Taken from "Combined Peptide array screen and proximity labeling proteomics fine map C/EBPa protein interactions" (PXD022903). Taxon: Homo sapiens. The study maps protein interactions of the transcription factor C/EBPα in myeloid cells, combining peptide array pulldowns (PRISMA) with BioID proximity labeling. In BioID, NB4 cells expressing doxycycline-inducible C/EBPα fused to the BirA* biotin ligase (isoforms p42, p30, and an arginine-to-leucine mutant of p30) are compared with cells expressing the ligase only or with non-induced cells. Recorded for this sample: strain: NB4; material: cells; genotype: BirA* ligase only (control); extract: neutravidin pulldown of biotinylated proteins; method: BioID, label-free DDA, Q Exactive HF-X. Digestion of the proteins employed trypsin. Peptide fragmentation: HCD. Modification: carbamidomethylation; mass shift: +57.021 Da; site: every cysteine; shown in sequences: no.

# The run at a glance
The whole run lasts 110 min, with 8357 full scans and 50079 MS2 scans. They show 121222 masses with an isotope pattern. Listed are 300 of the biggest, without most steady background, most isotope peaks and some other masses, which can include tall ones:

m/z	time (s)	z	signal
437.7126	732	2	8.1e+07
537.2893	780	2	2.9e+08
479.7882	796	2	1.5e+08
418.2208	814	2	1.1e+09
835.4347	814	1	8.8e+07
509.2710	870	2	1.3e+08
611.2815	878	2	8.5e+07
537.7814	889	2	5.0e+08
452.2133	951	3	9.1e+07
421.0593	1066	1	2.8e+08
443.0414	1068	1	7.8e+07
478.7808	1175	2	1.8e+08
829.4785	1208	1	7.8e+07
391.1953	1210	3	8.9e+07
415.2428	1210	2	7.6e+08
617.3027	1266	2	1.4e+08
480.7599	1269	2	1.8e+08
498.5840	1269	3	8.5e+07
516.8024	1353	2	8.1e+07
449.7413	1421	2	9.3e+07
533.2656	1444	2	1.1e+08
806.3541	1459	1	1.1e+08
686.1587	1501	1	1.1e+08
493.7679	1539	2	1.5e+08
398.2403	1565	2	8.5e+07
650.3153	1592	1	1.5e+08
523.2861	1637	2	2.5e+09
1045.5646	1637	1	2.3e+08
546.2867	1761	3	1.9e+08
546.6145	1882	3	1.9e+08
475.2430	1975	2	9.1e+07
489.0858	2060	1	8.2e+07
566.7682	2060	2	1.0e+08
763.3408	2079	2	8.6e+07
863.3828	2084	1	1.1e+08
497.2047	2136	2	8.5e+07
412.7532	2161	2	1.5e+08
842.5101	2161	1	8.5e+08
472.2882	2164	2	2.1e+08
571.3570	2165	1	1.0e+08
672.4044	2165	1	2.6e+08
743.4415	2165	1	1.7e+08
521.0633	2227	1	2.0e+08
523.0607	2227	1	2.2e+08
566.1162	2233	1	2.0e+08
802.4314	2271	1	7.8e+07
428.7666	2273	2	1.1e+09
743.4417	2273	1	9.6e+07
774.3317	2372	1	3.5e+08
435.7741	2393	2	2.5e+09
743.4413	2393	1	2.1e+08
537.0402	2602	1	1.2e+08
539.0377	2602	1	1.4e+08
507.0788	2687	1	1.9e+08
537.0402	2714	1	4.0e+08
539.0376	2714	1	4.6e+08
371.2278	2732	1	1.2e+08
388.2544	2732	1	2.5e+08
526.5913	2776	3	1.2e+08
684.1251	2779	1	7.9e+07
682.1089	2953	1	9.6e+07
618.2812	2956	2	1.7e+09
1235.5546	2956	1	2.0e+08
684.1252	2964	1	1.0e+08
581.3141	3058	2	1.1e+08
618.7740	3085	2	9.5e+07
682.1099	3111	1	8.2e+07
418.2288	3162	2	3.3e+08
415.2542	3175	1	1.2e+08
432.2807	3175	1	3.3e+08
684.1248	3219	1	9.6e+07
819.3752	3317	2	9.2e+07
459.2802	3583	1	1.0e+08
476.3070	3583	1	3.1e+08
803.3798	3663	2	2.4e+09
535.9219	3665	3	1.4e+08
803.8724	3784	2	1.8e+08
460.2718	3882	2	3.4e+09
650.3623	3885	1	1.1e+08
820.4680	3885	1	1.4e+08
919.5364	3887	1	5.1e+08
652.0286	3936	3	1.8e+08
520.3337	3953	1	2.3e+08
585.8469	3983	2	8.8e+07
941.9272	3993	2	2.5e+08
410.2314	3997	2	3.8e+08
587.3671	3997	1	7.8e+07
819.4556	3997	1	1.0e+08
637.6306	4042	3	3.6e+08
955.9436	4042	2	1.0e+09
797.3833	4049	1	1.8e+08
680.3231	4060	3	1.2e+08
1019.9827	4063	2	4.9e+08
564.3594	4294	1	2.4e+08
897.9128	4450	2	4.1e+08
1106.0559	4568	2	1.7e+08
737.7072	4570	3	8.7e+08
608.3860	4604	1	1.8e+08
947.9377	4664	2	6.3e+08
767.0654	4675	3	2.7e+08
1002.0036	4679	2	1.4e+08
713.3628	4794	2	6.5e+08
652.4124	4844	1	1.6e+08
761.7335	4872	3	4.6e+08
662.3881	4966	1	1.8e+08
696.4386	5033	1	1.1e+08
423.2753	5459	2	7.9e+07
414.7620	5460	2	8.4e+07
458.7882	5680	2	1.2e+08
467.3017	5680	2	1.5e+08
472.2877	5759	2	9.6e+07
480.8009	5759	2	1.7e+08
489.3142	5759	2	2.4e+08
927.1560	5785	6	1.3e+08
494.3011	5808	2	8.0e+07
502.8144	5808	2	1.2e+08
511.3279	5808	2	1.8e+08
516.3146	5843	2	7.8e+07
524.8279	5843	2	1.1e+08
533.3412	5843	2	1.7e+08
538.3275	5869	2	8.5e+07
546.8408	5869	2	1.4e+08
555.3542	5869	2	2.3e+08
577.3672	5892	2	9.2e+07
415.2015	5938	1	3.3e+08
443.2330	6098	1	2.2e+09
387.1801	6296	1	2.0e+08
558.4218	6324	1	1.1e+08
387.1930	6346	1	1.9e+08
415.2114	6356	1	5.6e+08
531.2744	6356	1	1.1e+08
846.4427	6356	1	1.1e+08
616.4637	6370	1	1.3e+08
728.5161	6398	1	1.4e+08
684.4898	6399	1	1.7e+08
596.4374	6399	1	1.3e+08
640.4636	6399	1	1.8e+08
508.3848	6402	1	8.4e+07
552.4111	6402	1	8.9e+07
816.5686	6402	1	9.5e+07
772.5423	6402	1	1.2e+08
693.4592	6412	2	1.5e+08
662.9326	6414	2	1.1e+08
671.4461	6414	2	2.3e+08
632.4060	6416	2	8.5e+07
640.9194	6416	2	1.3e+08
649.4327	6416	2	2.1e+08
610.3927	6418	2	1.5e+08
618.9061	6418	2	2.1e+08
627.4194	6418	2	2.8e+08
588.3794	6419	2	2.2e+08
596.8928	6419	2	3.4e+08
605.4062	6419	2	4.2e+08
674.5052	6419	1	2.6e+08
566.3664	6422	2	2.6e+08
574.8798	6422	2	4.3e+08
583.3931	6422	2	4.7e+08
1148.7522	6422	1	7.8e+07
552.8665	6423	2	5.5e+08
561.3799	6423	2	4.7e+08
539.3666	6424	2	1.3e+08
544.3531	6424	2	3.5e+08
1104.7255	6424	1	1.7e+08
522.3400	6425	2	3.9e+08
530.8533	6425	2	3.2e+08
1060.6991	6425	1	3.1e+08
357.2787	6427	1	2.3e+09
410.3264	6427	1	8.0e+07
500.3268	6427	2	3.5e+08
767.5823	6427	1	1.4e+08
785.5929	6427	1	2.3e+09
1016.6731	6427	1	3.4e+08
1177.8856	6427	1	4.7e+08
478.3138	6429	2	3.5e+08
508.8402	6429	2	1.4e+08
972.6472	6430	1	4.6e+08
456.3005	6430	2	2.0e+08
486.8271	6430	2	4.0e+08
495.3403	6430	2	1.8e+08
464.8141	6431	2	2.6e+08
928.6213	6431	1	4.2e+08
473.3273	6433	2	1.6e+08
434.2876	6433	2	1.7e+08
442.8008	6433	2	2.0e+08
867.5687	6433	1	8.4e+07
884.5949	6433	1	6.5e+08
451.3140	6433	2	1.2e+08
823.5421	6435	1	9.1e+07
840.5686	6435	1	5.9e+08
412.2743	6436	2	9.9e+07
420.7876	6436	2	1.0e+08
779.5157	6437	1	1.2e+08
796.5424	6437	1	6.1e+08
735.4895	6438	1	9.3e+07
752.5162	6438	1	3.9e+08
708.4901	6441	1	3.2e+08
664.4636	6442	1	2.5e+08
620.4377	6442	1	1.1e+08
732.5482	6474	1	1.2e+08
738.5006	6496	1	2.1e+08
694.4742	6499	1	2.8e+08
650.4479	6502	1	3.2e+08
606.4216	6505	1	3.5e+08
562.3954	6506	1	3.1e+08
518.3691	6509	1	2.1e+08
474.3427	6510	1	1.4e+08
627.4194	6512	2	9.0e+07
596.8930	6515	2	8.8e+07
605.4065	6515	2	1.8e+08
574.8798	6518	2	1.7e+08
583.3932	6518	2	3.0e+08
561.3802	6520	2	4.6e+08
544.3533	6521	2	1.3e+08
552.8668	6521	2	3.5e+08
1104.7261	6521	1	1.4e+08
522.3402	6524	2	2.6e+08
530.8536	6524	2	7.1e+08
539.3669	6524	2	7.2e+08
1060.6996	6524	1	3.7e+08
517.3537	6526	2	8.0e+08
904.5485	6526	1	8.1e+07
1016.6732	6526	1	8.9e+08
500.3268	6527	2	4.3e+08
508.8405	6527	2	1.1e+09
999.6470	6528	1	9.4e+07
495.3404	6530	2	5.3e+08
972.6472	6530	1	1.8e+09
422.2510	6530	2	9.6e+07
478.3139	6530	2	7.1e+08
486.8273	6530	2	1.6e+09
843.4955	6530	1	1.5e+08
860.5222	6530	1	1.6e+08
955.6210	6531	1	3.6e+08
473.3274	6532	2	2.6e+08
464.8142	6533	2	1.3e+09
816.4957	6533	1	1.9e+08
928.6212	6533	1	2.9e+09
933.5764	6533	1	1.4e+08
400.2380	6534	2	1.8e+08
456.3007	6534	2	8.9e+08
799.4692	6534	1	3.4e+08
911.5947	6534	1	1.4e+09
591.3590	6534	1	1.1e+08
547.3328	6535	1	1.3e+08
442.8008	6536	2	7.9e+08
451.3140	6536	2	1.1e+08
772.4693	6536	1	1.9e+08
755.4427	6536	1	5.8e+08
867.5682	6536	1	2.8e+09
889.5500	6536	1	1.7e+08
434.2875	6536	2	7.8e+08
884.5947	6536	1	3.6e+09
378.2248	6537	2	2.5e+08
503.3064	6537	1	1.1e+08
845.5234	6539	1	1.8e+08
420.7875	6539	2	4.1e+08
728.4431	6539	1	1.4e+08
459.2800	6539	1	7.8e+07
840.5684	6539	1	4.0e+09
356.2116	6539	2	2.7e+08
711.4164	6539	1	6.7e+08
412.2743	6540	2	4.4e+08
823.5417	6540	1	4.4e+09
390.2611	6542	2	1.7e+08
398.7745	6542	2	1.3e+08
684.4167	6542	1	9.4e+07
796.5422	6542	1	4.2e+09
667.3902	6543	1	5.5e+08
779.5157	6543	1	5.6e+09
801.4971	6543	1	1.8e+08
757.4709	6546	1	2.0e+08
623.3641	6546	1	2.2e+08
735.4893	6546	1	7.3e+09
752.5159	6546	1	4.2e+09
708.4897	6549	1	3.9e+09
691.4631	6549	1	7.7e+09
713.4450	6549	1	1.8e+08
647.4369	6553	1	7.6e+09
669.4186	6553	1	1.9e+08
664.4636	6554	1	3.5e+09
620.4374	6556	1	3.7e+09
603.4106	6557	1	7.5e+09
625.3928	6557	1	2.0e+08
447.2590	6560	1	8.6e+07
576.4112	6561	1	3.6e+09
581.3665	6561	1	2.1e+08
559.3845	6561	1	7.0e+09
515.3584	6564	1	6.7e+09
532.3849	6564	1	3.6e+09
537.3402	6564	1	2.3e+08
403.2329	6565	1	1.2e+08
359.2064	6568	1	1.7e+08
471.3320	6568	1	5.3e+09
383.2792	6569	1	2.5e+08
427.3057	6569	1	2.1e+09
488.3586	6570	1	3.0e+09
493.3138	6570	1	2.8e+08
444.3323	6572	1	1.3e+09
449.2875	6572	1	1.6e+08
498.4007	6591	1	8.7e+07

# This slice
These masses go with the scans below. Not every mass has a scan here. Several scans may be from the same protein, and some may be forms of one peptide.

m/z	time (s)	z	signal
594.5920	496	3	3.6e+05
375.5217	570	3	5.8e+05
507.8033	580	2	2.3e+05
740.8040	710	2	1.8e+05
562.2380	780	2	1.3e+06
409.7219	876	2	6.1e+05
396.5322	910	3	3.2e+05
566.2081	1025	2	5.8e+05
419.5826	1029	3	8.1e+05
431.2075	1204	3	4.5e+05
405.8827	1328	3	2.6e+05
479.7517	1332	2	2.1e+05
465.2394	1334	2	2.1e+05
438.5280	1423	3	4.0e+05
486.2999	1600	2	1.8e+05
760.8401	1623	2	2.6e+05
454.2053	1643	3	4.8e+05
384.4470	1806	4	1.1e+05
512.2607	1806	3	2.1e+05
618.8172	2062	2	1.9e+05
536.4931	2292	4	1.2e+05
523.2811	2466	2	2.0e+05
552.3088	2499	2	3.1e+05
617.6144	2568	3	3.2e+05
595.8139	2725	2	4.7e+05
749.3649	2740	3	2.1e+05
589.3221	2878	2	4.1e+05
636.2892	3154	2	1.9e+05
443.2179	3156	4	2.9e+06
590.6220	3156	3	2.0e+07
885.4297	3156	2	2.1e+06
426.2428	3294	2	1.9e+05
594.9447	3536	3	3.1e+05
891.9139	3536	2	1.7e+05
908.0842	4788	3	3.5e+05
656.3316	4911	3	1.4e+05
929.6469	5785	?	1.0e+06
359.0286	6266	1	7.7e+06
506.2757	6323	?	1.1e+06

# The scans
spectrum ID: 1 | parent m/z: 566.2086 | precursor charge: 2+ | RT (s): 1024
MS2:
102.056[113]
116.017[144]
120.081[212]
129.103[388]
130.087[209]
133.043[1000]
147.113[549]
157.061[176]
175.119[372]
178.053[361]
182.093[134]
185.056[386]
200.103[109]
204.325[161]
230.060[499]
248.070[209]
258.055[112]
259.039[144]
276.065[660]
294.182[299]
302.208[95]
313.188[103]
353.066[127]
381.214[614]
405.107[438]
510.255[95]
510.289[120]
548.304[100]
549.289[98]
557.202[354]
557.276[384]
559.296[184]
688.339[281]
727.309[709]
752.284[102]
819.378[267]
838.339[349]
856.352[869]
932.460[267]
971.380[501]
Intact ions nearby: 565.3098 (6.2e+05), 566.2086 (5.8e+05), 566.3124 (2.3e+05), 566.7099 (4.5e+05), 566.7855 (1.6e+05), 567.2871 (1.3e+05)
Peaks accounted for: 133.043 a(1); 856.352 y(7); 727.309 y(6); 276.065 b(2); 381.214 y(3); 147.113 y(1); 971.380 y(8); 405.107 b(3); 129.103 y(1)-H2O; 557.202 parent-H2O++; 838.339 y(7)-H2O; 294.182 y(2); 120.081 imm. F; 130.087 y(1)-NH3; 248.070 a(2); 102.056 imm. E; 258.055 b(2)-H2O; 510.255 y(4)
Proposed peptides:
#1 CDECGESFK (prob. 99%)
Probable second peptide in the scan: QALMEQQQR, charge 2, m/z 566.28; its peaks: 175.119 y(1); 200.103 b(2); 313.188 b(3); 559.296 y(4); 688.339 y(5); 819.378 y(6); 932.460 y(7)

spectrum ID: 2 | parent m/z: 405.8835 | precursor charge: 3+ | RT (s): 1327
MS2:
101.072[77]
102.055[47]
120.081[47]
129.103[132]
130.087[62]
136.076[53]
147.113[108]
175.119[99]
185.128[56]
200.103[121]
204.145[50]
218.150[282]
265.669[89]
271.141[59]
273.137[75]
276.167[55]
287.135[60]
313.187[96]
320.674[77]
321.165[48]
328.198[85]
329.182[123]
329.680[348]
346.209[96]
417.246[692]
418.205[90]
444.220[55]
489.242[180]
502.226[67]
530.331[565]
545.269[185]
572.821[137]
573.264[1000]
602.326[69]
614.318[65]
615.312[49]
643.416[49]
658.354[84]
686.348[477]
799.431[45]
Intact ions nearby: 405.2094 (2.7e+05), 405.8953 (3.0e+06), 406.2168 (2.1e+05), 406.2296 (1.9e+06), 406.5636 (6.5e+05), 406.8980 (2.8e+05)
Peaks accounted for: 489.242 y(4); 175.119 y(1); 418.205 y(3); 101.072 imm. Q; 602.326 y(5); 614.318 b(5); 102.055 imm. E
Proposed peptides:
#1 NKELEIAQDR (prob. 70%)
Probable second peptide in the scan: ASREEILAQAK, charge 3, m/z 405.89; its peaks: 147.113 y(1); 218.150 y(2); 346.209 y(3); 417.246 y(4); 444.220 b(4); 530.331 y(5); 573.264 b(5); 643.416 y(6); 686.348 b(6); 799.431 b(7)

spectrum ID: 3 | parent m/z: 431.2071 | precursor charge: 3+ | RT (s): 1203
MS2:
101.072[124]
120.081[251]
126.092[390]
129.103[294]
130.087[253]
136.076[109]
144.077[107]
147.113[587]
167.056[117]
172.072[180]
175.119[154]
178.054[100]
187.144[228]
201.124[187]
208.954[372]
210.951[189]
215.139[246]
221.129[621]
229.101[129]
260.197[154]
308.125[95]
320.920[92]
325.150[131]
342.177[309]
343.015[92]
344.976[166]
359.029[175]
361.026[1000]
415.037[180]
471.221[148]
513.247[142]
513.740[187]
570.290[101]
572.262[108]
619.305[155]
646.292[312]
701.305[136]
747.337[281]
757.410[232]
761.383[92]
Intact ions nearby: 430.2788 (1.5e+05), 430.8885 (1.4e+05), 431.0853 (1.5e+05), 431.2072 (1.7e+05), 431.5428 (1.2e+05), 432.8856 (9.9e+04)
Peaks accounted for: 221.129 a(2); 147.113 y(1); 129.103 y(1)-H2O; 130.087 y(1)-NH3; 120.081 imm. F; 513.740 y(8)-NH3++; 513.247 y(8)-H2O++; 701.305 y(5); 101.072 imm. Q; 572.262 y(4)
Proposed peptides:
#1 TFQTLECQHK (prob. 90%)

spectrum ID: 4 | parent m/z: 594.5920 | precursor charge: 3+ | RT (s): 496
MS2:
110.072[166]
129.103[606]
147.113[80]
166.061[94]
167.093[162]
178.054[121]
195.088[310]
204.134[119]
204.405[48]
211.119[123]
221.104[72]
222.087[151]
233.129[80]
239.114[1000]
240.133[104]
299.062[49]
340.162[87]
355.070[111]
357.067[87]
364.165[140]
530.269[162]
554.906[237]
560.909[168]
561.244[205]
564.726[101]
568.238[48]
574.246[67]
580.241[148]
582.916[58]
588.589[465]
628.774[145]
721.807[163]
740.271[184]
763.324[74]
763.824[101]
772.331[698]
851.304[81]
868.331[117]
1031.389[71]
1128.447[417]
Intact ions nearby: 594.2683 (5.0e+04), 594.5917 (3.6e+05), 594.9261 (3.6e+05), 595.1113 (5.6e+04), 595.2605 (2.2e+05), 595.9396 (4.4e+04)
Peaks accounted for: 239.114 b(2); 772.331 y(13)++; 129.103 y(1)-H2O; 588.589 parent-H2O+++; 1128.447 y(9); 561.244 y(14)+++ iso1; 740.271 y(6); 560.909 y(14)+++; 110.072 imm. H; 721.807 y(12)++; 580.241 y(5); 628.774 y(10)++; 364.165 y(3); 211.119 a(2); 204.134 y(2); 868.331 y(7); 564.726 y(9)++; 763.824 y(13)-NH3++; 340.162 b(3); 851.304 y(7)-NH3; 147.113 y(1); 763.324 y(13)-H2O++; 221.104 b(2)-H2O; 1031.389 y(8)
Proposed peptides:
#1 THTGEKPYQCSECGK (prob. 99%)

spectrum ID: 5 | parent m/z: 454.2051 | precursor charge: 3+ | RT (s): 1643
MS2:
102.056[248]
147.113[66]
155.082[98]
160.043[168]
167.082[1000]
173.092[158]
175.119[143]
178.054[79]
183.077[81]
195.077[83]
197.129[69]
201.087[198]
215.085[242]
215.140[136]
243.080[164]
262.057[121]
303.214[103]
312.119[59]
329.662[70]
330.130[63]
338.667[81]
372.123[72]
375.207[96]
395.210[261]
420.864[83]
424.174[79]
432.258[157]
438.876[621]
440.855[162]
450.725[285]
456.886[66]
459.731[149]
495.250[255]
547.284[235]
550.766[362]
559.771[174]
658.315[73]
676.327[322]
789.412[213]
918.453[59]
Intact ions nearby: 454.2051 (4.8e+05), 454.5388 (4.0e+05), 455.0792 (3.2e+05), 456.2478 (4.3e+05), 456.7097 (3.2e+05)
Peaks accounted for: 550.766 y(9)++; 676.327 y(5); 450.725 y(7)-H2O++; 395.210 y(6)++; 495.250 y(8)++; 102.056 a(1); 547.284 y(4); 789.412 y(6); 201.087 internal AE; 243.080 b(2)-H2O; 173.092 internal AE-CO; 432.258 y(3); 459.731 y(7)++; 303.214 y(2); 155.082 internal E(-18.01)A-CO; 183.077 internal E(-18.01)A; 338.667 y(5)++; 658.315 y(5)-H2O; 372.123 b(3); 329.662 y(5)-H2O++; 147.113 y(1); 312.119 internal E(-18.01)AE; 918.453 y(7)
Proposed peptides:
#1 EME(-18.01)AELEDERK (prob. 65%)
#2 E(-18.01)MEAELEDERK (prob. 20%)
Positional isomers that this scan does not fully resolve.

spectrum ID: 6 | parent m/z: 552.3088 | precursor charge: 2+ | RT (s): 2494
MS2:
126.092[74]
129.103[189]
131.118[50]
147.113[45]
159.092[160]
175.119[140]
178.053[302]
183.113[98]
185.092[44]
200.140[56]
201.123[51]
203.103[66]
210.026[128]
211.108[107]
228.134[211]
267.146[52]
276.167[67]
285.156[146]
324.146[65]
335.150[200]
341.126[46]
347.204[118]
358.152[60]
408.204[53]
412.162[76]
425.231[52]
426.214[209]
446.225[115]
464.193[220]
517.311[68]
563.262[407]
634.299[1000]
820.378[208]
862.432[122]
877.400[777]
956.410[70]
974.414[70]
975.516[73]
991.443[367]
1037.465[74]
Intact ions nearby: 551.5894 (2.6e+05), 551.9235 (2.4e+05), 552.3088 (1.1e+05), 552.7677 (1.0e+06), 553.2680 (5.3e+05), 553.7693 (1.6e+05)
Peaks accounted for: 129.103 y(1)-H2O; 159.092 imm. W; 862.432 y(7); 446.225 y(4); 975.516 y(8); 147.113 y(1)
Proposed peptides:
#1 KLVW(+31.99)VPSDK (prob. 40%)

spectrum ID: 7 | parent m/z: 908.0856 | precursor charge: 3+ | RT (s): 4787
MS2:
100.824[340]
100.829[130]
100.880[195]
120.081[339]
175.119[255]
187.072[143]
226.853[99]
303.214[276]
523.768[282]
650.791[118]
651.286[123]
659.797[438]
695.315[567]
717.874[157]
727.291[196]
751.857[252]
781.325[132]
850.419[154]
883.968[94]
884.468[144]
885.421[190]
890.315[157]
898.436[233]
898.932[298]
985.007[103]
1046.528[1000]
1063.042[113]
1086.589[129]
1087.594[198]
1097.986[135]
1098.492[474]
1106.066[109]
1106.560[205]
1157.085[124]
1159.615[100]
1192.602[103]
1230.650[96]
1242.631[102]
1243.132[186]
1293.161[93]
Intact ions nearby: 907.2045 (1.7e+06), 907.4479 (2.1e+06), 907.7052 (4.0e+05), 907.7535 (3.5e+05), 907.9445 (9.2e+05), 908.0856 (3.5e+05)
Peaks accounted for: -
Proposed peptides: no peptide assigned

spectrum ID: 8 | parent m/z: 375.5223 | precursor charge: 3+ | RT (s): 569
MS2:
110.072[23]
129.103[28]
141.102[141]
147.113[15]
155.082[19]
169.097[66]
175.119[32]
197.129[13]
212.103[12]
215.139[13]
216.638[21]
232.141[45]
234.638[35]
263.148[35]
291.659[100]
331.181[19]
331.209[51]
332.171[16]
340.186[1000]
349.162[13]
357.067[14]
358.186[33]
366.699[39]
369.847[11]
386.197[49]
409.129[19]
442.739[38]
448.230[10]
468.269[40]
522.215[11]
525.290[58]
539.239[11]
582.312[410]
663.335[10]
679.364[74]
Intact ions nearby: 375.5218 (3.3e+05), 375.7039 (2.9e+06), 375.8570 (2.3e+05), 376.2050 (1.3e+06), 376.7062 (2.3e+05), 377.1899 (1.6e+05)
Peaks accounted for: -
Proposed peptides: unknown

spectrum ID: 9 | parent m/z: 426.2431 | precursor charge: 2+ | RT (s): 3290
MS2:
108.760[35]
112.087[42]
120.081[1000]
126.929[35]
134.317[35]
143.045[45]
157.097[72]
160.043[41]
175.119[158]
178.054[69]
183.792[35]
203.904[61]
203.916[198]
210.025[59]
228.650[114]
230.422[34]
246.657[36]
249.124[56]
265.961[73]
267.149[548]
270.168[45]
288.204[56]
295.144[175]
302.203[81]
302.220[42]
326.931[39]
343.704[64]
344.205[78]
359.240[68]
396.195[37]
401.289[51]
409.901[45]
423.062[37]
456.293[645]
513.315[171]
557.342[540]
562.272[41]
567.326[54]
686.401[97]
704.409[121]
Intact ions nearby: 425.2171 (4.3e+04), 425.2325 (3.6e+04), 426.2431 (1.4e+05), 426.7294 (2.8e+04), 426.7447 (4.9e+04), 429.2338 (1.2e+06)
Peaks accounted for: 120.081 imm. F; 456.293 y(4); 267.149 a(2); 557.342 y(5); 295.144 b(2); 175.119 y(1); 704.409 y(6); 228.650 y(4)++; 686.401 y(6)-H2O; 359.240 y(3); 343.704 y(6)-H2O++; 288.204 y(2); 249.124 internal FT; 270.168 y(5)-H2O++; 112.087 imm. R-NH3; 396.195 b(3)
Proposed peptides:
#1 FFTPAIR (prob. 99%)

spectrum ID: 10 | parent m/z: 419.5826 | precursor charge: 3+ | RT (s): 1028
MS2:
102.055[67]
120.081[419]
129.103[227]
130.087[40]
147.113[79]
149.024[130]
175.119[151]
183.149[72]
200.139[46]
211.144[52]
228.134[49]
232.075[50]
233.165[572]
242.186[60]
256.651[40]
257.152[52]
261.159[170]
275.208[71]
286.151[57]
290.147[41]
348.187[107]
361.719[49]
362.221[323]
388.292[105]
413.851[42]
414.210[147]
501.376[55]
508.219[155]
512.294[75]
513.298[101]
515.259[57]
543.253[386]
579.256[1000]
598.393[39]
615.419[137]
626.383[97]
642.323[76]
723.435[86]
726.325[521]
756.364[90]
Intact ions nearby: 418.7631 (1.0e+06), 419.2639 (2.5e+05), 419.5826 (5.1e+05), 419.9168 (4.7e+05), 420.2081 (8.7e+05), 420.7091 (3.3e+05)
Peaks accounted for: 543.253 b(4); 129.103 y(1)-H2O; 414.210 b(3); 615.419 y(5); 388.292 y(3); 756.364 b(6); 147.113 y(1); 642.323 b(5); 275.208 y(2); 102.055 imm. E; 286.151 b(2); 515.259 a(4); 501.376 y(4); 130.087 y(1)-NH3; 598.393 y(5)-NH3
Proposed peptides:
#1 REQEVNILKK (prob. 99%)

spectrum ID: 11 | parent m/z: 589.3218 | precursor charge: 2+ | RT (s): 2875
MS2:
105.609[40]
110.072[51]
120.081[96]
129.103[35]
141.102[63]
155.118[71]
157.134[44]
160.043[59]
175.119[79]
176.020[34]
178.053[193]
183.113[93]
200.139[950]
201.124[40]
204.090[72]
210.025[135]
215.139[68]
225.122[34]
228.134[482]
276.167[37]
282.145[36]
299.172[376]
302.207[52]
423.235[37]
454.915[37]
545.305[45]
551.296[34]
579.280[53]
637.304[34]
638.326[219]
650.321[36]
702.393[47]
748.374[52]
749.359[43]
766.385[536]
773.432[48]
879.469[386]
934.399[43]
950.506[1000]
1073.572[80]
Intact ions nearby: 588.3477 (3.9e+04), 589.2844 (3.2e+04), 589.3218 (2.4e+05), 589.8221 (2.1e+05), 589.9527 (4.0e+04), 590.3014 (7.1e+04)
Peaks accounted for: 950.506 y(8); 200.139 a(2); 766.385 y(6); 228.134 b(2); 879.469 y(7); 299.172 b(3); 638.326 y(5); 120.081 imm. F; 175.119 y(1); 748.374 y(6)-H2O; 749.359 y(6)-NH3; 423.235 y(3); 276.167 y(2); 282.145 b(3)-NH3; 551.296 y(4)
Proposed peptides:
#1 NIAIQSQFTR (prob. 99%)

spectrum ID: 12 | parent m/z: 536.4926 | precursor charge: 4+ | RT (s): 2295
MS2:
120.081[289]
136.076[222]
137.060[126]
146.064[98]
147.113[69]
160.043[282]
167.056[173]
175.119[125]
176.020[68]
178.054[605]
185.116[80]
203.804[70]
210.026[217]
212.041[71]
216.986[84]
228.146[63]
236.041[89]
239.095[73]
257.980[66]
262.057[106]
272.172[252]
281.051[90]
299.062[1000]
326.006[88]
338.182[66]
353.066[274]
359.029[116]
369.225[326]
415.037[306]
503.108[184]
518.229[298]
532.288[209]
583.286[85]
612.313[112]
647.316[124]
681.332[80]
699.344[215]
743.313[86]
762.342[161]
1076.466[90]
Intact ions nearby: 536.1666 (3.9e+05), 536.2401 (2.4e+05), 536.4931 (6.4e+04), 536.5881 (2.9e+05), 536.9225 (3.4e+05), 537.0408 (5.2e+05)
Peaks accounted for: 120.081 imm. F; 136.076 imm. Y; 175.119 y(1); 743.313 y(6); 583.286 y(5)
Proposed peptides:
#1 SHTGERPFQCSLCSYASR (prob. 60%)
Probable second peptide in the scan: ARPATDSFDDYPPR, charge 3, m/z 536.59; its peaks: 228.146 b(2); 272.172 y(2); 369.225 y(3); 532.288 y(4); 612.313 b(6); 647.316 y(5); 699.344 b(7); 762.342 y(6); 1076.466 b(10)

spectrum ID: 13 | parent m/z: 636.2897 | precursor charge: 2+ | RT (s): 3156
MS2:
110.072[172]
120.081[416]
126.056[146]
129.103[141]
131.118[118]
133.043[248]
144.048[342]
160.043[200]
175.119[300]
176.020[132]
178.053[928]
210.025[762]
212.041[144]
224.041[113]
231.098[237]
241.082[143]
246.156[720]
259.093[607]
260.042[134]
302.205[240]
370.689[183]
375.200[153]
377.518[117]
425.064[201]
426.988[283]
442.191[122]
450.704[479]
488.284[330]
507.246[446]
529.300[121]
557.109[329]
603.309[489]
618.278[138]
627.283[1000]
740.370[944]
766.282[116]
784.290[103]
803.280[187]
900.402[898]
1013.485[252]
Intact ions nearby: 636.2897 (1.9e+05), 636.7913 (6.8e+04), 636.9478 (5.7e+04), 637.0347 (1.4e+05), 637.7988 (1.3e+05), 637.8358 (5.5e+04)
Peaks accounted for: 627.283 parent-H2O++; 740.370 y(6); 900.402 y(7); 246.156 y(2); 259.093 b(2); 603.309 y(5); 450.704 y(7)++; 507.246 y(8)++; 488.284 y(4); 175.119 y(1); 1013.485 y(8); 133.043 imm. C(cam); 231.098 a(2); 370.689 y(6)++; 110.072 imm. H; 375.200 y(3); 241.082 b(2)-H2O; 442.191 y(7)-NH3++; 766.282 b(6)-H2O; 784.290 b(6)
Proposed peptides:
#1 EEICHDLEAR (prob. 99%)

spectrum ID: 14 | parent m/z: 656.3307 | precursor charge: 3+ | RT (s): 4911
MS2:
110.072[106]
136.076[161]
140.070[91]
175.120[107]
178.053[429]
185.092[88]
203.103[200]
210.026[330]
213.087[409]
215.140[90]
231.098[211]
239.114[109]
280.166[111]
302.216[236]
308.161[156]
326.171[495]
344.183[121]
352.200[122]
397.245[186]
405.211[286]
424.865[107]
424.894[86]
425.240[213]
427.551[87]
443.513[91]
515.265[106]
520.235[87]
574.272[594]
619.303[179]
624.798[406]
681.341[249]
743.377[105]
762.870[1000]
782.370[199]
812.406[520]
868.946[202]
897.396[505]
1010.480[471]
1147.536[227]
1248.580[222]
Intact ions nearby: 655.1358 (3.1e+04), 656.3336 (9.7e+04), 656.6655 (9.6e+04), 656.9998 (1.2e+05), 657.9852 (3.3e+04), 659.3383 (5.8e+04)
Peaks accounted for: 762.870 y(12)++; 574.272 y(9)++; 812.406 y(13)++; 897.396 y(7); 326.171 b(3)-H2O; 1010.480 y(8); 213.087 b(2)-H2O; 624.798 y(10)++; 405.211 y(3); 681.341 y(11)++; 1147.536 y(9); 1248.580 y(10); 425.240 b(4)-H2O; 231.098 b(2); 868.946 y(14)++; 203.103 a(2); 782.370 y(6); 619.303 y(5); 136.076 imm. Y; 352.200 internal LTH; 344.183 b(3); 239.114 internal TH; 175.120 y(1); 515.265 internal YLTH; 110.072 imm. H; 215.140 internal TL; 520.235 y(4)
Proposed peptides:
#1 ETLVYLTHLDYVDTER (prob. 99%)

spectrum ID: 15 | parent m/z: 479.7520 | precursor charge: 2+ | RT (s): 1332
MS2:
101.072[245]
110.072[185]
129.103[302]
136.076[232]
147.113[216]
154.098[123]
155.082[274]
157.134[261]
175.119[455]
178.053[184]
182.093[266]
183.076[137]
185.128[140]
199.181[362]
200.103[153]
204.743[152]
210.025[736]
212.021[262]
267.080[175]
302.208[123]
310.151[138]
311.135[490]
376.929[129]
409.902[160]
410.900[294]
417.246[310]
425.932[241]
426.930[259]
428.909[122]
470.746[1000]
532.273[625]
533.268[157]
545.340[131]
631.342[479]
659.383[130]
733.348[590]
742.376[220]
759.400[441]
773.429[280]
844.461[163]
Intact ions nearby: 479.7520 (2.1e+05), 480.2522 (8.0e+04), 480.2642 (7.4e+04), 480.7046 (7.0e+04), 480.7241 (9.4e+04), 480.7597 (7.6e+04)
Peaks accounted for: 470.746 parent-H2O++; 532.273 y(4); 311.135 b(3)-NH3; 631.342 y(5); 175.119 y(1); 759.400 y(6); 417.246 y(3); 182.093 b(2)-H2O; 101.072 a(1); 742.376 y(6)-NH3; 200.103 b(2); 310.151 b(3)-H2O; 183.076 b(2)-NH3
Proposed peptides:
#1 QAQVDLER (prob. 99%)

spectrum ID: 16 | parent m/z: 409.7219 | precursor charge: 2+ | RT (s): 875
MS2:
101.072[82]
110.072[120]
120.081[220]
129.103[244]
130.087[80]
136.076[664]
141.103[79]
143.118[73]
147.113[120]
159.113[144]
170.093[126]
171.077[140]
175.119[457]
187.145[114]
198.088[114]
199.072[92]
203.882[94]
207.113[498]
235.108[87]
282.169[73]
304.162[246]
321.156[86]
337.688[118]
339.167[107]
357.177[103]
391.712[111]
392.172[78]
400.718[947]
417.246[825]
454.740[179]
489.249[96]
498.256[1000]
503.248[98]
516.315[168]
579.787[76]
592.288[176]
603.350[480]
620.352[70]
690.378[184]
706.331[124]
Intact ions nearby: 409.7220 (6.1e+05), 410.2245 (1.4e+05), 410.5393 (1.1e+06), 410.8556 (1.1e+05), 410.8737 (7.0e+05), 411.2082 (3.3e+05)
Peaks accounted for: 498.256 b(5)-NH3; 400.718 parent-H2O++; 417.246 y(3); 603.350 y(5); 175.119 y(1); 304.162 y(2); 690.378 y(6); 516.315 y(4); 198.088 b(2)-H2O; 199.072 b(2)-NH3; 101.072 a(1)
Proposed peptides:
#1 QSSVLER (prob. 99%)

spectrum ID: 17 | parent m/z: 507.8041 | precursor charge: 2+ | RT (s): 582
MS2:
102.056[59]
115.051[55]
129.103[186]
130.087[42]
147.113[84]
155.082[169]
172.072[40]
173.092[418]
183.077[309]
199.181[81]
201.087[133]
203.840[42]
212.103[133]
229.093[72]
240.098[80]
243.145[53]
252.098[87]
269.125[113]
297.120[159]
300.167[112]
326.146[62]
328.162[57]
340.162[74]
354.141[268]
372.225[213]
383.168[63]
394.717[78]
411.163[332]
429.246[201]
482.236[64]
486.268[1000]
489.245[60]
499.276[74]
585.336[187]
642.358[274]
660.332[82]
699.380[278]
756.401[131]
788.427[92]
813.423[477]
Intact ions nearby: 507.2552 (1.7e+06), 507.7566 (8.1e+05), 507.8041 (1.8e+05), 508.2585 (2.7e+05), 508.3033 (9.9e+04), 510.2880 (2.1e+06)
Peaks accounted for: 129.103 y(1)-H2O; 300.167 y(3)-H2O; 788.427 y(7); 147.113 y(1); 660.332 y(6); 199.181 a(2); 394.717 y(7)++; 102.056 imm. E; 130.087 y(1)-NH3
Proposed peptides:
#1 ILKNEVNGK (prob. 90%)

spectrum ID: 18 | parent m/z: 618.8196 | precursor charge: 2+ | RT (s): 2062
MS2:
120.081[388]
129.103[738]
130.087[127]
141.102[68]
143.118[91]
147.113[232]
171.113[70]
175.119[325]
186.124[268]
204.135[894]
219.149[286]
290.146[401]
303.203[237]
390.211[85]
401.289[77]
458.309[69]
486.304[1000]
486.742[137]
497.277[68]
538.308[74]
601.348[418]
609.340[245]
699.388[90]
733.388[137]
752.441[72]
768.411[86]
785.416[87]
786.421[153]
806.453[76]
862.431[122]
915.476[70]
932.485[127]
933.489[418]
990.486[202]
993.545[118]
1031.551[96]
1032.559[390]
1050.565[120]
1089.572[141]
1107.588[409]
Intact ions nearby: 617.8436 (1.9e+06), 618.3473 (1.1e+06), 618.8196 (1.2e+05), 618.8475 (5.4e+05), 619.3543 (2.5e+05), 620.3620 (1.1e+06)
Peaks accounted for: 120.081 imm. F; 175.119 y(1); 219.149 a(2); 990.486 y(8); 733.388 y(6); 486.742 y(8)-H2O++; 862.431 y(7); 390.211 y(3)
Proposed peptides:
#1 FVQETELSQR (prob. 90%)

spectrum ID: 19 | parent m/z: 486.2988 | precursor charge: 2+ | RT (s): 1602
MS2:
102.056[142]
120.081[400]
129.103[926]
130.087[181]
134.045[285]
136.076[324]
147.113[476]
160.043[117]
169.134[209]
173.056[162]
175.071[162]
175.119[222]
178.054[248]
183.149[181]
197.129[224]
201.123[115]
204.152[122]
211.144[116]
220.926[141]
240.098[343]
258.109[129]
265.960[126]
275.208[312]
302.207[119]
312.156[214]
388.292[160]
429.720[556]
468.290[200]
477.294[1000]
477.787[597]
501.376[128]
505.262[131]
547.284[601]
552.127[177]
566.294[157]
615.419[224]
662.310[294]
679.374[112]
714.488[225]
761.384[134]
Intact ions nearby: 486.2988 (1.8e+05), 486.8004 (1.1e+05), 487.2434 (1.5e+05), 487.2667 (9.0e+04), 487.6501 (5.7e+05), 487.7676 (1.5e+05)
Against scan 10, this peptide measures about 285.14 Da lighter. The peaks in common include scan 10's y(1), y(2), y(3), y(4) and y(5). Moved by the same mass: that scan's b(4) to 258.109 (b(2) here).
Peaks accounted for: 477.294 parent-H2O++; 129.103 y(1)-H2O; 477.787 parent-NH3++; 147.113 y(1); 240.098 b(2)-H2O; 275.208 y(2); 714.488 y(6); 615.419 y(5); 130.087 y(1)-NH3; 388.292 y(3); 566.294 b(5)-H2O; 102.056 imm. E; 258.109 b(2); 501.376 y(4); 679.374 b(6)-H2O
Proposed peptides:
#1 QEVNILKK (prob. 99%)

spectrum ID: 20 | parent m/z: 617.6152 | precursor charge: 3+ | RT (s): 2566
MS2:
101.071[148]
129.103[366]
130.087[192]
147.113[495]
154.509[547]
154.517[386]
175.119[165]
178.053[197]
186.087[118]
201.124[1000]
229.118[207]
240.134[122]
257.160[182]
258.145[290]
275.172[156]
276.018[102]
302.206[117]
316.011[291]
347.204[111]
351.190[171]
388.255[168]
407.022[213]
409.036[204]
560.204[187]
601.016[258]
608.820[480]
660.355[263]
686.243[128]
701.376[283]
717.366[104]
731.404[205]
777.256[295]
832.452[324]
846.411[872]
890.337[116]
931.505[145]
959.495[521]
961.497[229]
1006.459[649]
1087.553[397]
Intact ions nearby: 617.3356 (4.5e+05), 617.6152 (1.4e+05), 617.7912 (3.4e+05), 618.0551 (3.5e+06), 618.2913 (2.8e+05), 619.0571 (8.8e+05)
Peaks accounted for: 832.452 y(7); 777.256 b(7); 961.497 y(8); 731.404 y(6); 560.204 b(5); 257.160 y(4)-H2O++; 175.119 y(1); 890.337 b(8)
Proposed peptides:
#1 M(+15.99)ED(-18.01)SVGCLETAEEVKR (prob. 15%)
#2 M(+15.99)E(-18.01)DSVGCLETAEEVKR (prob. 10%)
#3 M(+15.99)EDS(-18.01)VGCLETAEEVKR (prob. 10%)
Positional isomers that this scan does not fully resolve.

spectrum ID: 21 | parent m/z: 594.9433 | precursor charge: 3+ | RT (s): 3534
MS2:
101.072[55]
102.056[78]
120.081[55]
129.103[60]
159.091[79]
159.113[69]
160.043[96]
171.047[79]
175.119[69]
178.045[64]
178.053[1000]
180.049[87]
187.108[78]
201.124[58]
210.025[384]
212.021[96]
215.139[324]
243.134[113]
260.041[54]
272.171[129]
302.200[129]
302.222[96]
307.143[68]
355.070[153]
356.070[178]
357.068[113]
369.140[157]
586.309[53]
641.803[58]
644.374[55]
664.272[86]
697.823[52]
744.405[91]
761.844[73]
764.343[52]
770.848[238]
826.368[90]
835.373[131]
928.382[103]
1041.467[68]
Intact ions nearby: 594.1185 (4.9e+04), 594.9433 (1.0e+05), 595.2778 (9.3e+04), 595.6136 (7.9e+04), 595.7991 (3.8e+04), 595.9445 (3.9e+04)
Peaks accounted for: 215.139 a(2); 770.848 y(12)++; 835.373 y(13)++; 243.134 b(2); 928.382 y(7); 826.368 y(13)-H2O++; 664.272 y(5); 102.056 imm. E; 761.844 y(12)-H2O++; 1041.467 y(8); 307.143 y(2); 129.103 y(1)-H2O; 641.803 y(10)++; 101.072 imm. Q; 697.823 y(11)-NH3++
Proposed peptides:
#1 LEEEQIILEDQNCK plus a sodium ion in place of a proton (+21.982 Da), site not determined (prob. 90%)

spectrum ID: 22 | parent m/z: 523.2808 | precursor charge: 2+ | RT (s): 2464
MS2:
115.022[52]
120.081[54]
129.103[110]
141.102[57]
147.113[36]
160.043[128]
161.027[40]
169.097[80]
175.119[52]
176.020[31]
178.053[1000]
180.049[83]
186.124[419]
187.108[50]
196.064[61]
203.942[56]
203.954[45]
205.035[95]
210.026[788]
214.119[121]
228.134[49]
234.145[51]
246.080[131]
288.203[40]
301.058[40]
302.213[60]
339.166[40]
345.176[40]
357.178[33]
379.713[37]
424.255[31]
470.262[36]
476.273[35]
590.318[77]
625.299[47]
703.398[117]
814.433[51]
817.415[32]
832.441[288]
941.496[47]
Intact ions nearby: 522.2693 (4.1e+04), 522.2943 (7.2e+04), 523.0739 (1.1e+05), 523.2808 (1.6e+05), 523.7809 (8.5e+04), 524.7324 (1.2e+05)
Peaks accounted for: 186.124 a(2); 832.441 y(7); 214.119 b(2); 703.398 y(6); 129.103 y(1)-H2O; 590.318 y(5); 814.433 y(7)-H2O; 234.145 y(2); 339.166 internal EIN-H2O; 345.176 y(3)-H2O; 470.262 internal EINL; 147.113 y(1); 476.273 y(4); 357.178 internal EIN
Proposed peptides:
#1 NVEINLESK (prob. 99%)

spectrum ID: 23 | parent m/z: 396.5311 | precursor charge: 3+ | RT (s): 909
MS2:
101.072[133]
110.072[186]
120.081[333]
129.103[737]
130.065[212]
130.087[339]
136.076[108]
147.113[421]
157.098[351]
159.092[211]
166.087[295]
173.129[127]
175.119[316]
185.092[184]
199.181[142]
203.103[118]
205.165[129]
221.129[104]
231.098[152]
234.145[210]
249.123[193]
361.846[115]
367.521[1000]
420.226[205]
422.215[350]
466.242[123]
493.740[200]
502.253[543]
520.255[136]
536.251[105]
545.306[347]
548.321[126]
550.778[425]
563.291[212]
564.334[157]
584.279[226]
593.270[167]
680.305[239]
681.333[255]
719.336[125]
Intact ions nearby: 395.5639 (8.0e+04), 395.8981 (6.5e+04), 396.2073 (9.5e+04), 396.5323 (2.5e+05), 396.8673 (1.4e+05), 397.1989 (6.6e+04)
Peaks accounted for: 367.521 y(9)+++; 129.103 y(1)-H2O; 502.253 y(8)++; 550.778 y(9)++; 147.113 y(1); 157.098 a(2); 130.087 y(1)-NH3; 681.333 internal PQRPSD; 159.092 imm. W; 234.145 y(2); 420.226 y(3); 493.740 y(8)-NH3++; 185.092 b(2); 101.072 imm. Q; 719.336 y(6)
Proposed peptides:
#1 SPQRPSDWSK (prob. 99%)

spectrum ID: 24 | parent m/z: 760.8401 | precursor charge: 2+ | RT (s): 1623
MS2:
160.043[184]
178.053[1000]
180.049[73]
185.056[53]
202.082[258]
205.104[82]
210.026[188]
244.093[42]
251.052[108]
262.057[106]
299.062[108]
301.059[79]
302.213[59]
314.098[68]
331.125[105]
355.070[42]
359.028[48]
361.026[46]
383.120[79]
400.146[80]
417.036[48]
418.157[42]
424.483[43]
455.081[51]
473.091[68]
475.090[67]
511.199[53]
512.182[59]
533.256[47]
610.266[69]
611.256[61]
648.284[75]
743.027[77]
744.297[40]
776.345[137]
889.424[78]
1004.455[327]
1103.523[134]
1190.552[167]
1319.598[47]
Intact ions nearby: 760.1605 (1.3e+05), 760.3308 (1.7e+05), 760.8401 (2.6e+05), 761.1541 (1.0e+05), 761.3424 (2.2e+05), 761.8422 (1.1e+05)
Peaks accounted for: 1004.455 y(8); 202.082 b(2); 1190.552 y(10); 776.345 y(6); 1103.523 y(9); 331.125 b(3); 400.146 b(4)-H2O; 889.424 y(7); 648.284 y(5); 314.098 b(3)-NH3; 185.056 b(2)-NH3; 1319.598 y(11); 533.256 y(4); 418.157 b(4)
Proposed peptides:
#1 SNESVDIQDQEEK (prob. 99%)

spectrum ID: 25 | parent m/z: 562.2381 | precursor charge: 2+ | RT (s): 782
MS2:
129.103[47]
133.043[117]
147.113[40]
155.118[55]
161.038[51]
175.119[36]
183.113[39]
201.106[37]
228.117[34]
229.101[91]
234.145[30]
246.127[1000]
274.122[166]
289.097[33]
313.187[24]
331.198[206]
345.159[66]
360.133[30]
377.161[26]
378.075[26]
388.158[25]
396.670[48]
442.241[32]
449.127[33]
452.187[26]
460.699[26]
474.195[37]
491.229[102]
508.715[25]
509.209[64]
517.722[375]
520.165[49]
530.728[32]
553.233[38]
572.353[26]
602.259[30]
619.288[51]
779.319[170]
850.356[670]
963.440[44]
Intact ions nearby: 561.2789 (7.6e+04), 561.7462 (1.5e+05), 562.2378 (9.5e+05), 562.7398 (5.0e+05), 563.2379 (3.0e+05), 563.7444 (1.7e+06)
Peaks accounted for: 246.127 a(2); 850.356 y(7); 331.198 y(3); 779.319 y(6); 274.122 b(2); 133.043 a(1); 491.229 y(4); 345.159 b(3); 619.288 y(5); 520.165 internal ACQC; 129.103 y(1)-H2O; 963.440 y(8); 147.113 y(1); 553.233 parent-H2O++; 449.127 internal CQC; 289.097 internal CQ; 360.133 internal ACQ; 602.259 y(5)-NH3; 234.145 y(2); 313.187 y(3)-H2O
Proposed peptides:
#1 CIACQCPSK (prob. 99%)

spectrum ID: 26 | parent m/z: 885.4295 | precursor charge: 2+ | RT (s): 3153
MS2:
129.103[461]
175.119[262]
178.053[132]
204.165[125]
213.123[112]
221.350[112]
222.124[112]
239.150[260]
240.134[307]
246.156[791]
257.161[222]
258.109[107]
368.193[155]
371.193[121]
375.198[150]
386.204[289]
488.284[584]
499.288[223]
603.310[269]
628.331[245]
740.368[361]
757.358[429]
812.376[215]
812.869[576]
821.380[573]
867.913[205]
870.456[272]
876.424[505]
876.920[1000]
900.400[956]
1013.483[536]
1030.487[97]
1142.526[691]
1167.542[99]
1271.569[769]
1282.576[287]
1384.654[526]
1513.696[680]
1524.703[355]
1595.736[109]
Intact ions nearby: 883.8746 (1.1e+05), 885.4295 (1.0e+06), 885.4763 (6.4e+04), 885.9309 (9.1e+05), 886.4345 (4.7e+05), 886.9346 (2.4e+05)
Compared with scan 13, this peptide measures about 498.28 Da heavier. Shared peaks include that scan's y(1), y(2), y(3), y(4), y(5), y(6), y(7) and y(8). Shifted by that mass: that scan's b(6) to 1282.576 (b(10) here).
Peaks accounted for: 876.920 parent-NH3++; 900.400 y(7); 246.156 y(2); 1271.569 y(10); 1142.526 y(9); 1513.696 y(12); 488.284 y(4); 812.869 y(13)-NH3++; 821.380 y(13)++; 1013.483 y(8); 1384.654 y(11); 876.424 parent-H2O++; 740.368 y(6); 1524.703 b(12); 240.134 b(2)-NH3; 386.204 b(3); 1282.576 b(10); 870.456 b(7); 603.310 y(5); 175.119 y(1); 239.150 b(2)-H2O; 628.331 b(5); 499.288 b(4); 257.161 b(2); 812.376 y(13)-H2O++; 368.193 b(3)-H2O; 375.198 y(3); 371.193 internal QEL; 1595.736 b(13); 258.109 internal QE; 1167.542 b(9); 1030.487 b(8)
Proposed peptides:
#1 KQELEEICHDLEAR (prob. 99%)

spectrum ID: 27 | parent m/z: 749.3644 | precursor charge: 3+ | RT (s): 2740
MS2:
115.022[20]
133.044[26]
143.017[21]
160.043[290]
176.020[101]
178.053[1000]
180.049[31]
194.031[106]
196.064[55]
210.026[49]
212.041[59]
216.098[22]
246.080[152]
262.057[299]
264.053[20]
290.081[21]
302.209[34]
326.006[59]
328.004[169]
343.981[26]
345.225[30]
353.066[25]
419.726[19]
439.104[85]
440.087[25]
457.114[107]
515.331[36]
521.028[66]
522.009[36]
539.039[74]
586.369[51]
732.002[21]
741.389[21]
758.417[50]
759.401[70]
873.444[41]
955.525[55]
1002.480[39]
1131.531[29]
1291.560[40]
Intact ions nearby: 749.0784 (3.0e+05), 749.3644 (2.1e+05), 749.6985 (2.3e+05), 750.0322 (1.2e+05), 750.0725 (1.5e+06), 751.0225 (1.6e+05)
Peaks accounted for: 759.401 b(8); 955.525 b(10); 586.369 y(6); 758.417 y(8); 873.444 y(9); 1291.560 y(12); 1002.480 y(10); 515.331 y(5); 345.225 y(3); 1131.531 y(11); 133.044 imm. C(cam); 741.389 b(8)-H2O; 419.726 b(9)-H2O++
Proposed peptides:
#1 KGVSQTGTPVCEEDGDAGLGIR (prob. 90%)

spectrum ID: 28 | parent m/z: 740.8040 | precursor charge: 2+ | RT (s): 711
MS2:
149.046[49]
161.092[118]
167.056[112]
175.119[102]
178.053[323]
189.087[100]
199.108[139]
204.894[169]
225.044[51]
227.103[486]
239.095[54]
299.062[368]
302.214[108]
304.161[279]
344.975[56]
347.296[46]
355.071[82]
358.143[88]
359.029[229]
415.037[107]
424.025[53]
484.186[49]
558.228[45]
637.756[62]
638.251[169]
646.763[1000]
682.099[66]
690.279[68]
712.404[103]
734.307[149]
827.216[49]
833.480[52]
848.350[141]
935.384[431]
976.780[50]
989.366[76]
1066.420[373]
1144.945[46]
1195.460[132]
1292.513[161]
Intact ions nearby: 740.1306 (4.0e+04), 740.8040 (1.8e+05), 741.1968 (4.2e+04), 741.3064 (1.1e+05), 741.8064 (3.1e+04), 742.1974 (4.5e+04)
Peaks accounted for: 646.763 y(11)++; 227.103 internal PE; 935.384 y(8); 1066.420 y(9); 304.161 y(2); 638.251 y(11)-NH3++; 1292.513 y(11); 734.307 y(6); 848.350 y(7); 199.108 internal PE-CO; 1195.460 y(10); 161.092 a(2); 175.119 y(1); 189.087 b(2); 358.143 internal PEM; 690.279 y(12)++; 637.756 y(11)-H2O++
Proposed peptides:
#1 TSPEMSNSNNDER (prob. 99%)

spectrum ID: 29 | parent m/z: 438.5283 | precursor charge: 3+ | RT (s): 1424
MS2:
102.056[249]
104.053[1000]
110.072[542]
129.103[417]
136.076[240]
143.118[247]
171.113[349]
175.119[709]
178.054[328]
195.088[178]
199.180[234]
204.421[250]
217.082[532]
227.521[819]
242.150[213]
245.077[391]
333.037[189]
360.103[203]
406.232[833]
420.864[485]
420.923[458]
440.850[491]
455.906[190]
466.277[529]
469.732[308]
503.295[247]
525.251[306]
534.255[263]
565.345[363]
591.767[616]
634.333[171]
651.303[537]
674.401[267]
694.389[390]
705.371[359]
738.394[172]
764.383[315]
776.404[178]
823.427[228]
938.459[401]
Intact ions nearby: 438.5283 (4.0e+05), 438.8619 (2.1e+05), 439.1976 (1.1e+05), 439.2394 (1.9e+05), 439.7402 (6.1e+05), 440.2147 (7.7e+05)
Peaks accounted for: 104.053 imm. M; 175.119 y(1); 591.767 y(9)++; 466.277 y(3); 938.459 y(7); 694.389 y(5); 565.345 y(4); 469.732 y(7)++; 525.251 y(8)-H2O++; 534.255 y(8)++; 102.056 imm. E; 136.076 imm. Y; 823.427 y(6); 360.103 internal DED
Proposed peptides:
#1 MDEDEEVYKR (prob. 99%)

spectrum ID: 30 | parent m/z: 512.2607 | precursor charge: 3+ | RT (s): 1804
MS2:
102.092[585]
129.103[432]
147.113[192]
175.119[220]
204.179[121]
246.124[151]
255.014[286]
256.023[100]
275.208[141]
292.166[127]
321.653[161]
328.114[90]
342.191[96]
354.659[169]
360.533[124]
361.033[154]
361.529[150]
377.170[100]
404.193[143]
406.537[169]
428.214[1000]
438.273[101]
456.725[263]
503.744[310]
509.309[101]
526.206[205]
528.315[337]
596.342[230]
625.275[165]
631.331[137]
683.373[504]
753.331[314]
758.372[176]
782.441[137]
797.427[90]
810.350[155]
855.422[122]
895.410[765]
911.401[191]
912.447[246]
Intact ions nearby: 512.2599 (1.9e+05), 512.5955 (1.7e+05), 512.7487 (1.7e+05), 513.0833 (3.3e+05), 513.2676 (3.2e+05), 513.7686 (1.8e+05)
Peaks accounted for: 683.373 y(6); 129.103 y(1)-H2O; 753.331 b(6); 596.342 y(5); 526.206 b(4); 147.113 y(1); 625.275 b(5); 246.124 a(2); 275.208 y(2); 782.441 y(7); 631.331 y(11)++; 509.309 y(4); 438.273 y(3); 377.170 b(6)++; 342.191 y(6)++
Proposed peptides:
#1 SWHDVQVSSAYKK (prob. 99%)

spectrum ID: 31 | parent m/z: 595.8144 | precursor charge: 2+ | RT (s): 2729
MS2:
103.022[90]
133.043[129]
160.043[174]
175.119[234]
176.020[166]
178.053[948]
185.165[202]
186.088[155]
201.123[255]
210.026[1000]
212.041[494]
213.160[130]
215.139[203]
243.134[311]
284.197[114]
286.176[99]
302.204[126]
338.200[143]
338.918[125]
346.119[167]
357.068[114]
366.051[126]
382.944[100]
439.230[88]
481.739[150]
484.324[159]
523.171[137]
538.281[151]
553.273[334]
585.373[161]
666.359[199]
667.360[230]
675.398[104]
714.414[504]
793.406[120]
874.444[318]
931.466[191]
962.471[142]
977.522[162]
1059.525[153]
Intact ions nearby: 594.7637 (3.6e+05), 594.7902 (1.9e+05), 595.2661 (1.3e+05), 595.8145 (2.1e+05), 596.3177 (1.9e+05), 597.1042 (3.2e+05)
Peaks accounted for: 714.414 b(6); 874.444 b(7); 243.134 y(2)-NH3; 931.466 b(8); 346.119 internal CGQ; 585.373 b(5); 484.324 b(4); 1059.525 b(9); 133.043 imm. C(cam)
Proposed peptides:
#1 RITITECGQI (prob. 99%)

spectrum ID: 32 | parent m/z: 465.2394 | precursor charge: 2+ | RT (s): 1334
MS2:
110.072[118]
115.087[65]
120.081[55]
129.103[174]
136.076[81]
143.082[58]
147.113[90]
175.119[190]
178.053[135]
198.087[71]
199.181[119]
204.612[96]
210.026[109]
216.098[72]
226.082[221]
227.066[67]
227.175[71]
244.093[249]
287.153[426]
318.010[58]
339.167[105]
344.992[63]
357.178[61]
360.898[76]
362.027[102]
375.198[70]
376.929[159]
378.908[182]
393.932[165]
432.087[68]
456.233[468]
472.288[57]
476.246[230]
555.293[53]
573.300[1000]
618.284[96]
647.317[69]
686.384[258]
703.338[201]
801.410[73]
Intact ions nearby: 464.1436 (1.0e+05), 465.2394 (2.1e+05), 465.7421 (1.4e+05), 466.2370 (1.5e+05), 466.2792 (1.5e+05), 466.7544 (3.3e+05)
Peaks accounted for: 573.300 y(5); 456.233 parent-H2O++; 287.153 y(5)++; 686.384 y(6); 244.093 b(2); 476.246 y(4); 226.082 b(2)-H2O; 175.119 y(1); 339.167 b(3)-H2O; 801.410 y(7); 216.098 a(2); 375.198 y(3); 227.066 b(2)-NH3; 357.178 b(3); 555.293 y(5)-H2O
Proposed peptides:
#1 QDLPTAER (prob. 99%)

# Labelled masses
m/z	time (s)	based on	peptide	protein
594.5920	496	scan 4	THTGEKPYQCSECGK	ZNF22 (or a close relative)
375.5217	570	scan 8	unlabelled	-
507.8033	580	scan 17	ILKNEVNGK	RANBP2 (or a close relative)
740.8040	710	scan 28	TSPEMSNSNNDER	RIF1
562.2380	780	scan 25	CIACQCPSK	RANBP2
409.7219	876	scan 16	QSSVLER	TPR
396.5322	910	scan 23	SPQRPSDWSK	RIF1
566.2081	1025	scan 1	CDECGESFK	ZNF22
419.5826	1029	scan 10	REQEVNILKK	MYH9
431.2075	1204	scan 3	TFQTLECQHK	RIF1
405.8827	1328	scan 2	NKELEIAQDR (uncertain)	TPR, if the peptide is right
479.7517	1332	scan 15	QAQVDLER	HIP1
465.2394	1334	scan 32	QDLPTAER	SYNRG
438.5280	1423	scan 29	MDEDEEVYKR	MFAP1
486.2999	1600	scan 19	QEVNILKK	MYH9
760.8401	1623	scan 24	SNESVDIQDQEEK	RIF1
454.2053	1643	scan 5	EME(-18.01)AELEDERK (site uncertain)	MYH9
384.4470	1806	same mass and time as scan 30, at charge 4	SWHDVQVSSAYKK	a variant or close relative of TPD52L2
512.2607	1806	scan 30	SWHDVQVSSAYKK	a variant or close relative of TPD52L2
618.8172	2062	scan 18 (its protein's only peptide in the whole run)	FVQETELSQR	NCAPH2 (rests on one peptide)
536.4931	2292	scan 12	SHTGERPFQCSLCSYASR (uncertain)	CTCF, if the peptide is right
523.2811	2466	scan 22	NVEINLESK	RIF1
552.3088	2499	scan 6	KLVW(+31.99)VPSDK (only a guess)	MYH9, if the peptide is right
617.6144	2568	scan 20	M(+15.99)ED(-18.01)SVGCLETAEEVKR (only a guess)	MYH9, if the peptide is right
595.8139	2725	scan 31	RITITECGQI	RANBP2
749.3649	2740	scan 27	KGVSQTGTPVCEEDGDAGLGIR	TP53BP1
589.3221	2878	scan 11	NIAIQSQFTR	TPR
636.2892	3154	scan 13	EEICHDLEAR	MYH9
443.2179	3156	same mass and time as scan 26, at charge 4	KQELEEICHDLEAR	MYH9
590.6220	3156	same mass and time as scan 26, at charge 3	KQELEEICHDLEAR	MYH9
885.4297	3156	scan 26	KQELEEICHDLEAR	MYH9
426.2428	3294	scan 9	FFTPAIR	RNASEH2C
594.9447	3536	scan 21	LEEEQIILEDQNCK with a sodium ion in place of a proton (+21.982 Da) (unlocalised)	MYH9
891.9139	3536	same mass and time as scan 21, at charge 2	LEEEQIILEDQNCK with a sodium ion in place of a proton (+21.982 Da) (unlocalised)	MYH9
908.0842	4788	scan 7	unlabelled	-
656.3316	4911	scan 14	ETLVYLTHLDYVDTER	XPO1
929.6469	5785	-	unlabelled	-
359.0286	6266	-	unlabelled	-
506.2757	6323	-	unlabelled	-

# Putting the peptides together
- Scans 1 and 4: 2 peptides of Zinc finger protein 22 (ZNF22, P17026). These scans cover residues 113-121 and 160-174 of its 224 residues. 1 of the peptides could also come from a close relative.
- Scans 3, 22, 23, 24 and 28: 5 peptides of Telomere-associated protein RIF1 (RIF1, Q5UIP0). These scans cover residues 782-791, 1161-1173, 1377-1385, 1576-1588 and 1712-1721 of its 2472 residues.
- Scans 5, 10, 13, 19, 21 and 26: 6 peptides of Myosin-9 (MYH9, P35579). These scans cover residues 910-923, 976-989, 1165-1174 and 1593-1603 of its 1960 residues. Scans 6 and 20 may belong here too.
- Scans 11 and 16: 2 peptides of Nucleoprotein TPR (TPR, P12270). These scans cover residues 106-115 and 478-484 of its 2363 residues. Scan 2 may belong here too.
- Scans 17, 25 and 31: 3 peptides of E3 SUMO-protein ligase RanBP2 (RANBP2, P49792). These scans cover residues 1744-1752, 2062-2070 and 3215-3224 of its 3224 residues. 1 of the peptides could also come from a close relative.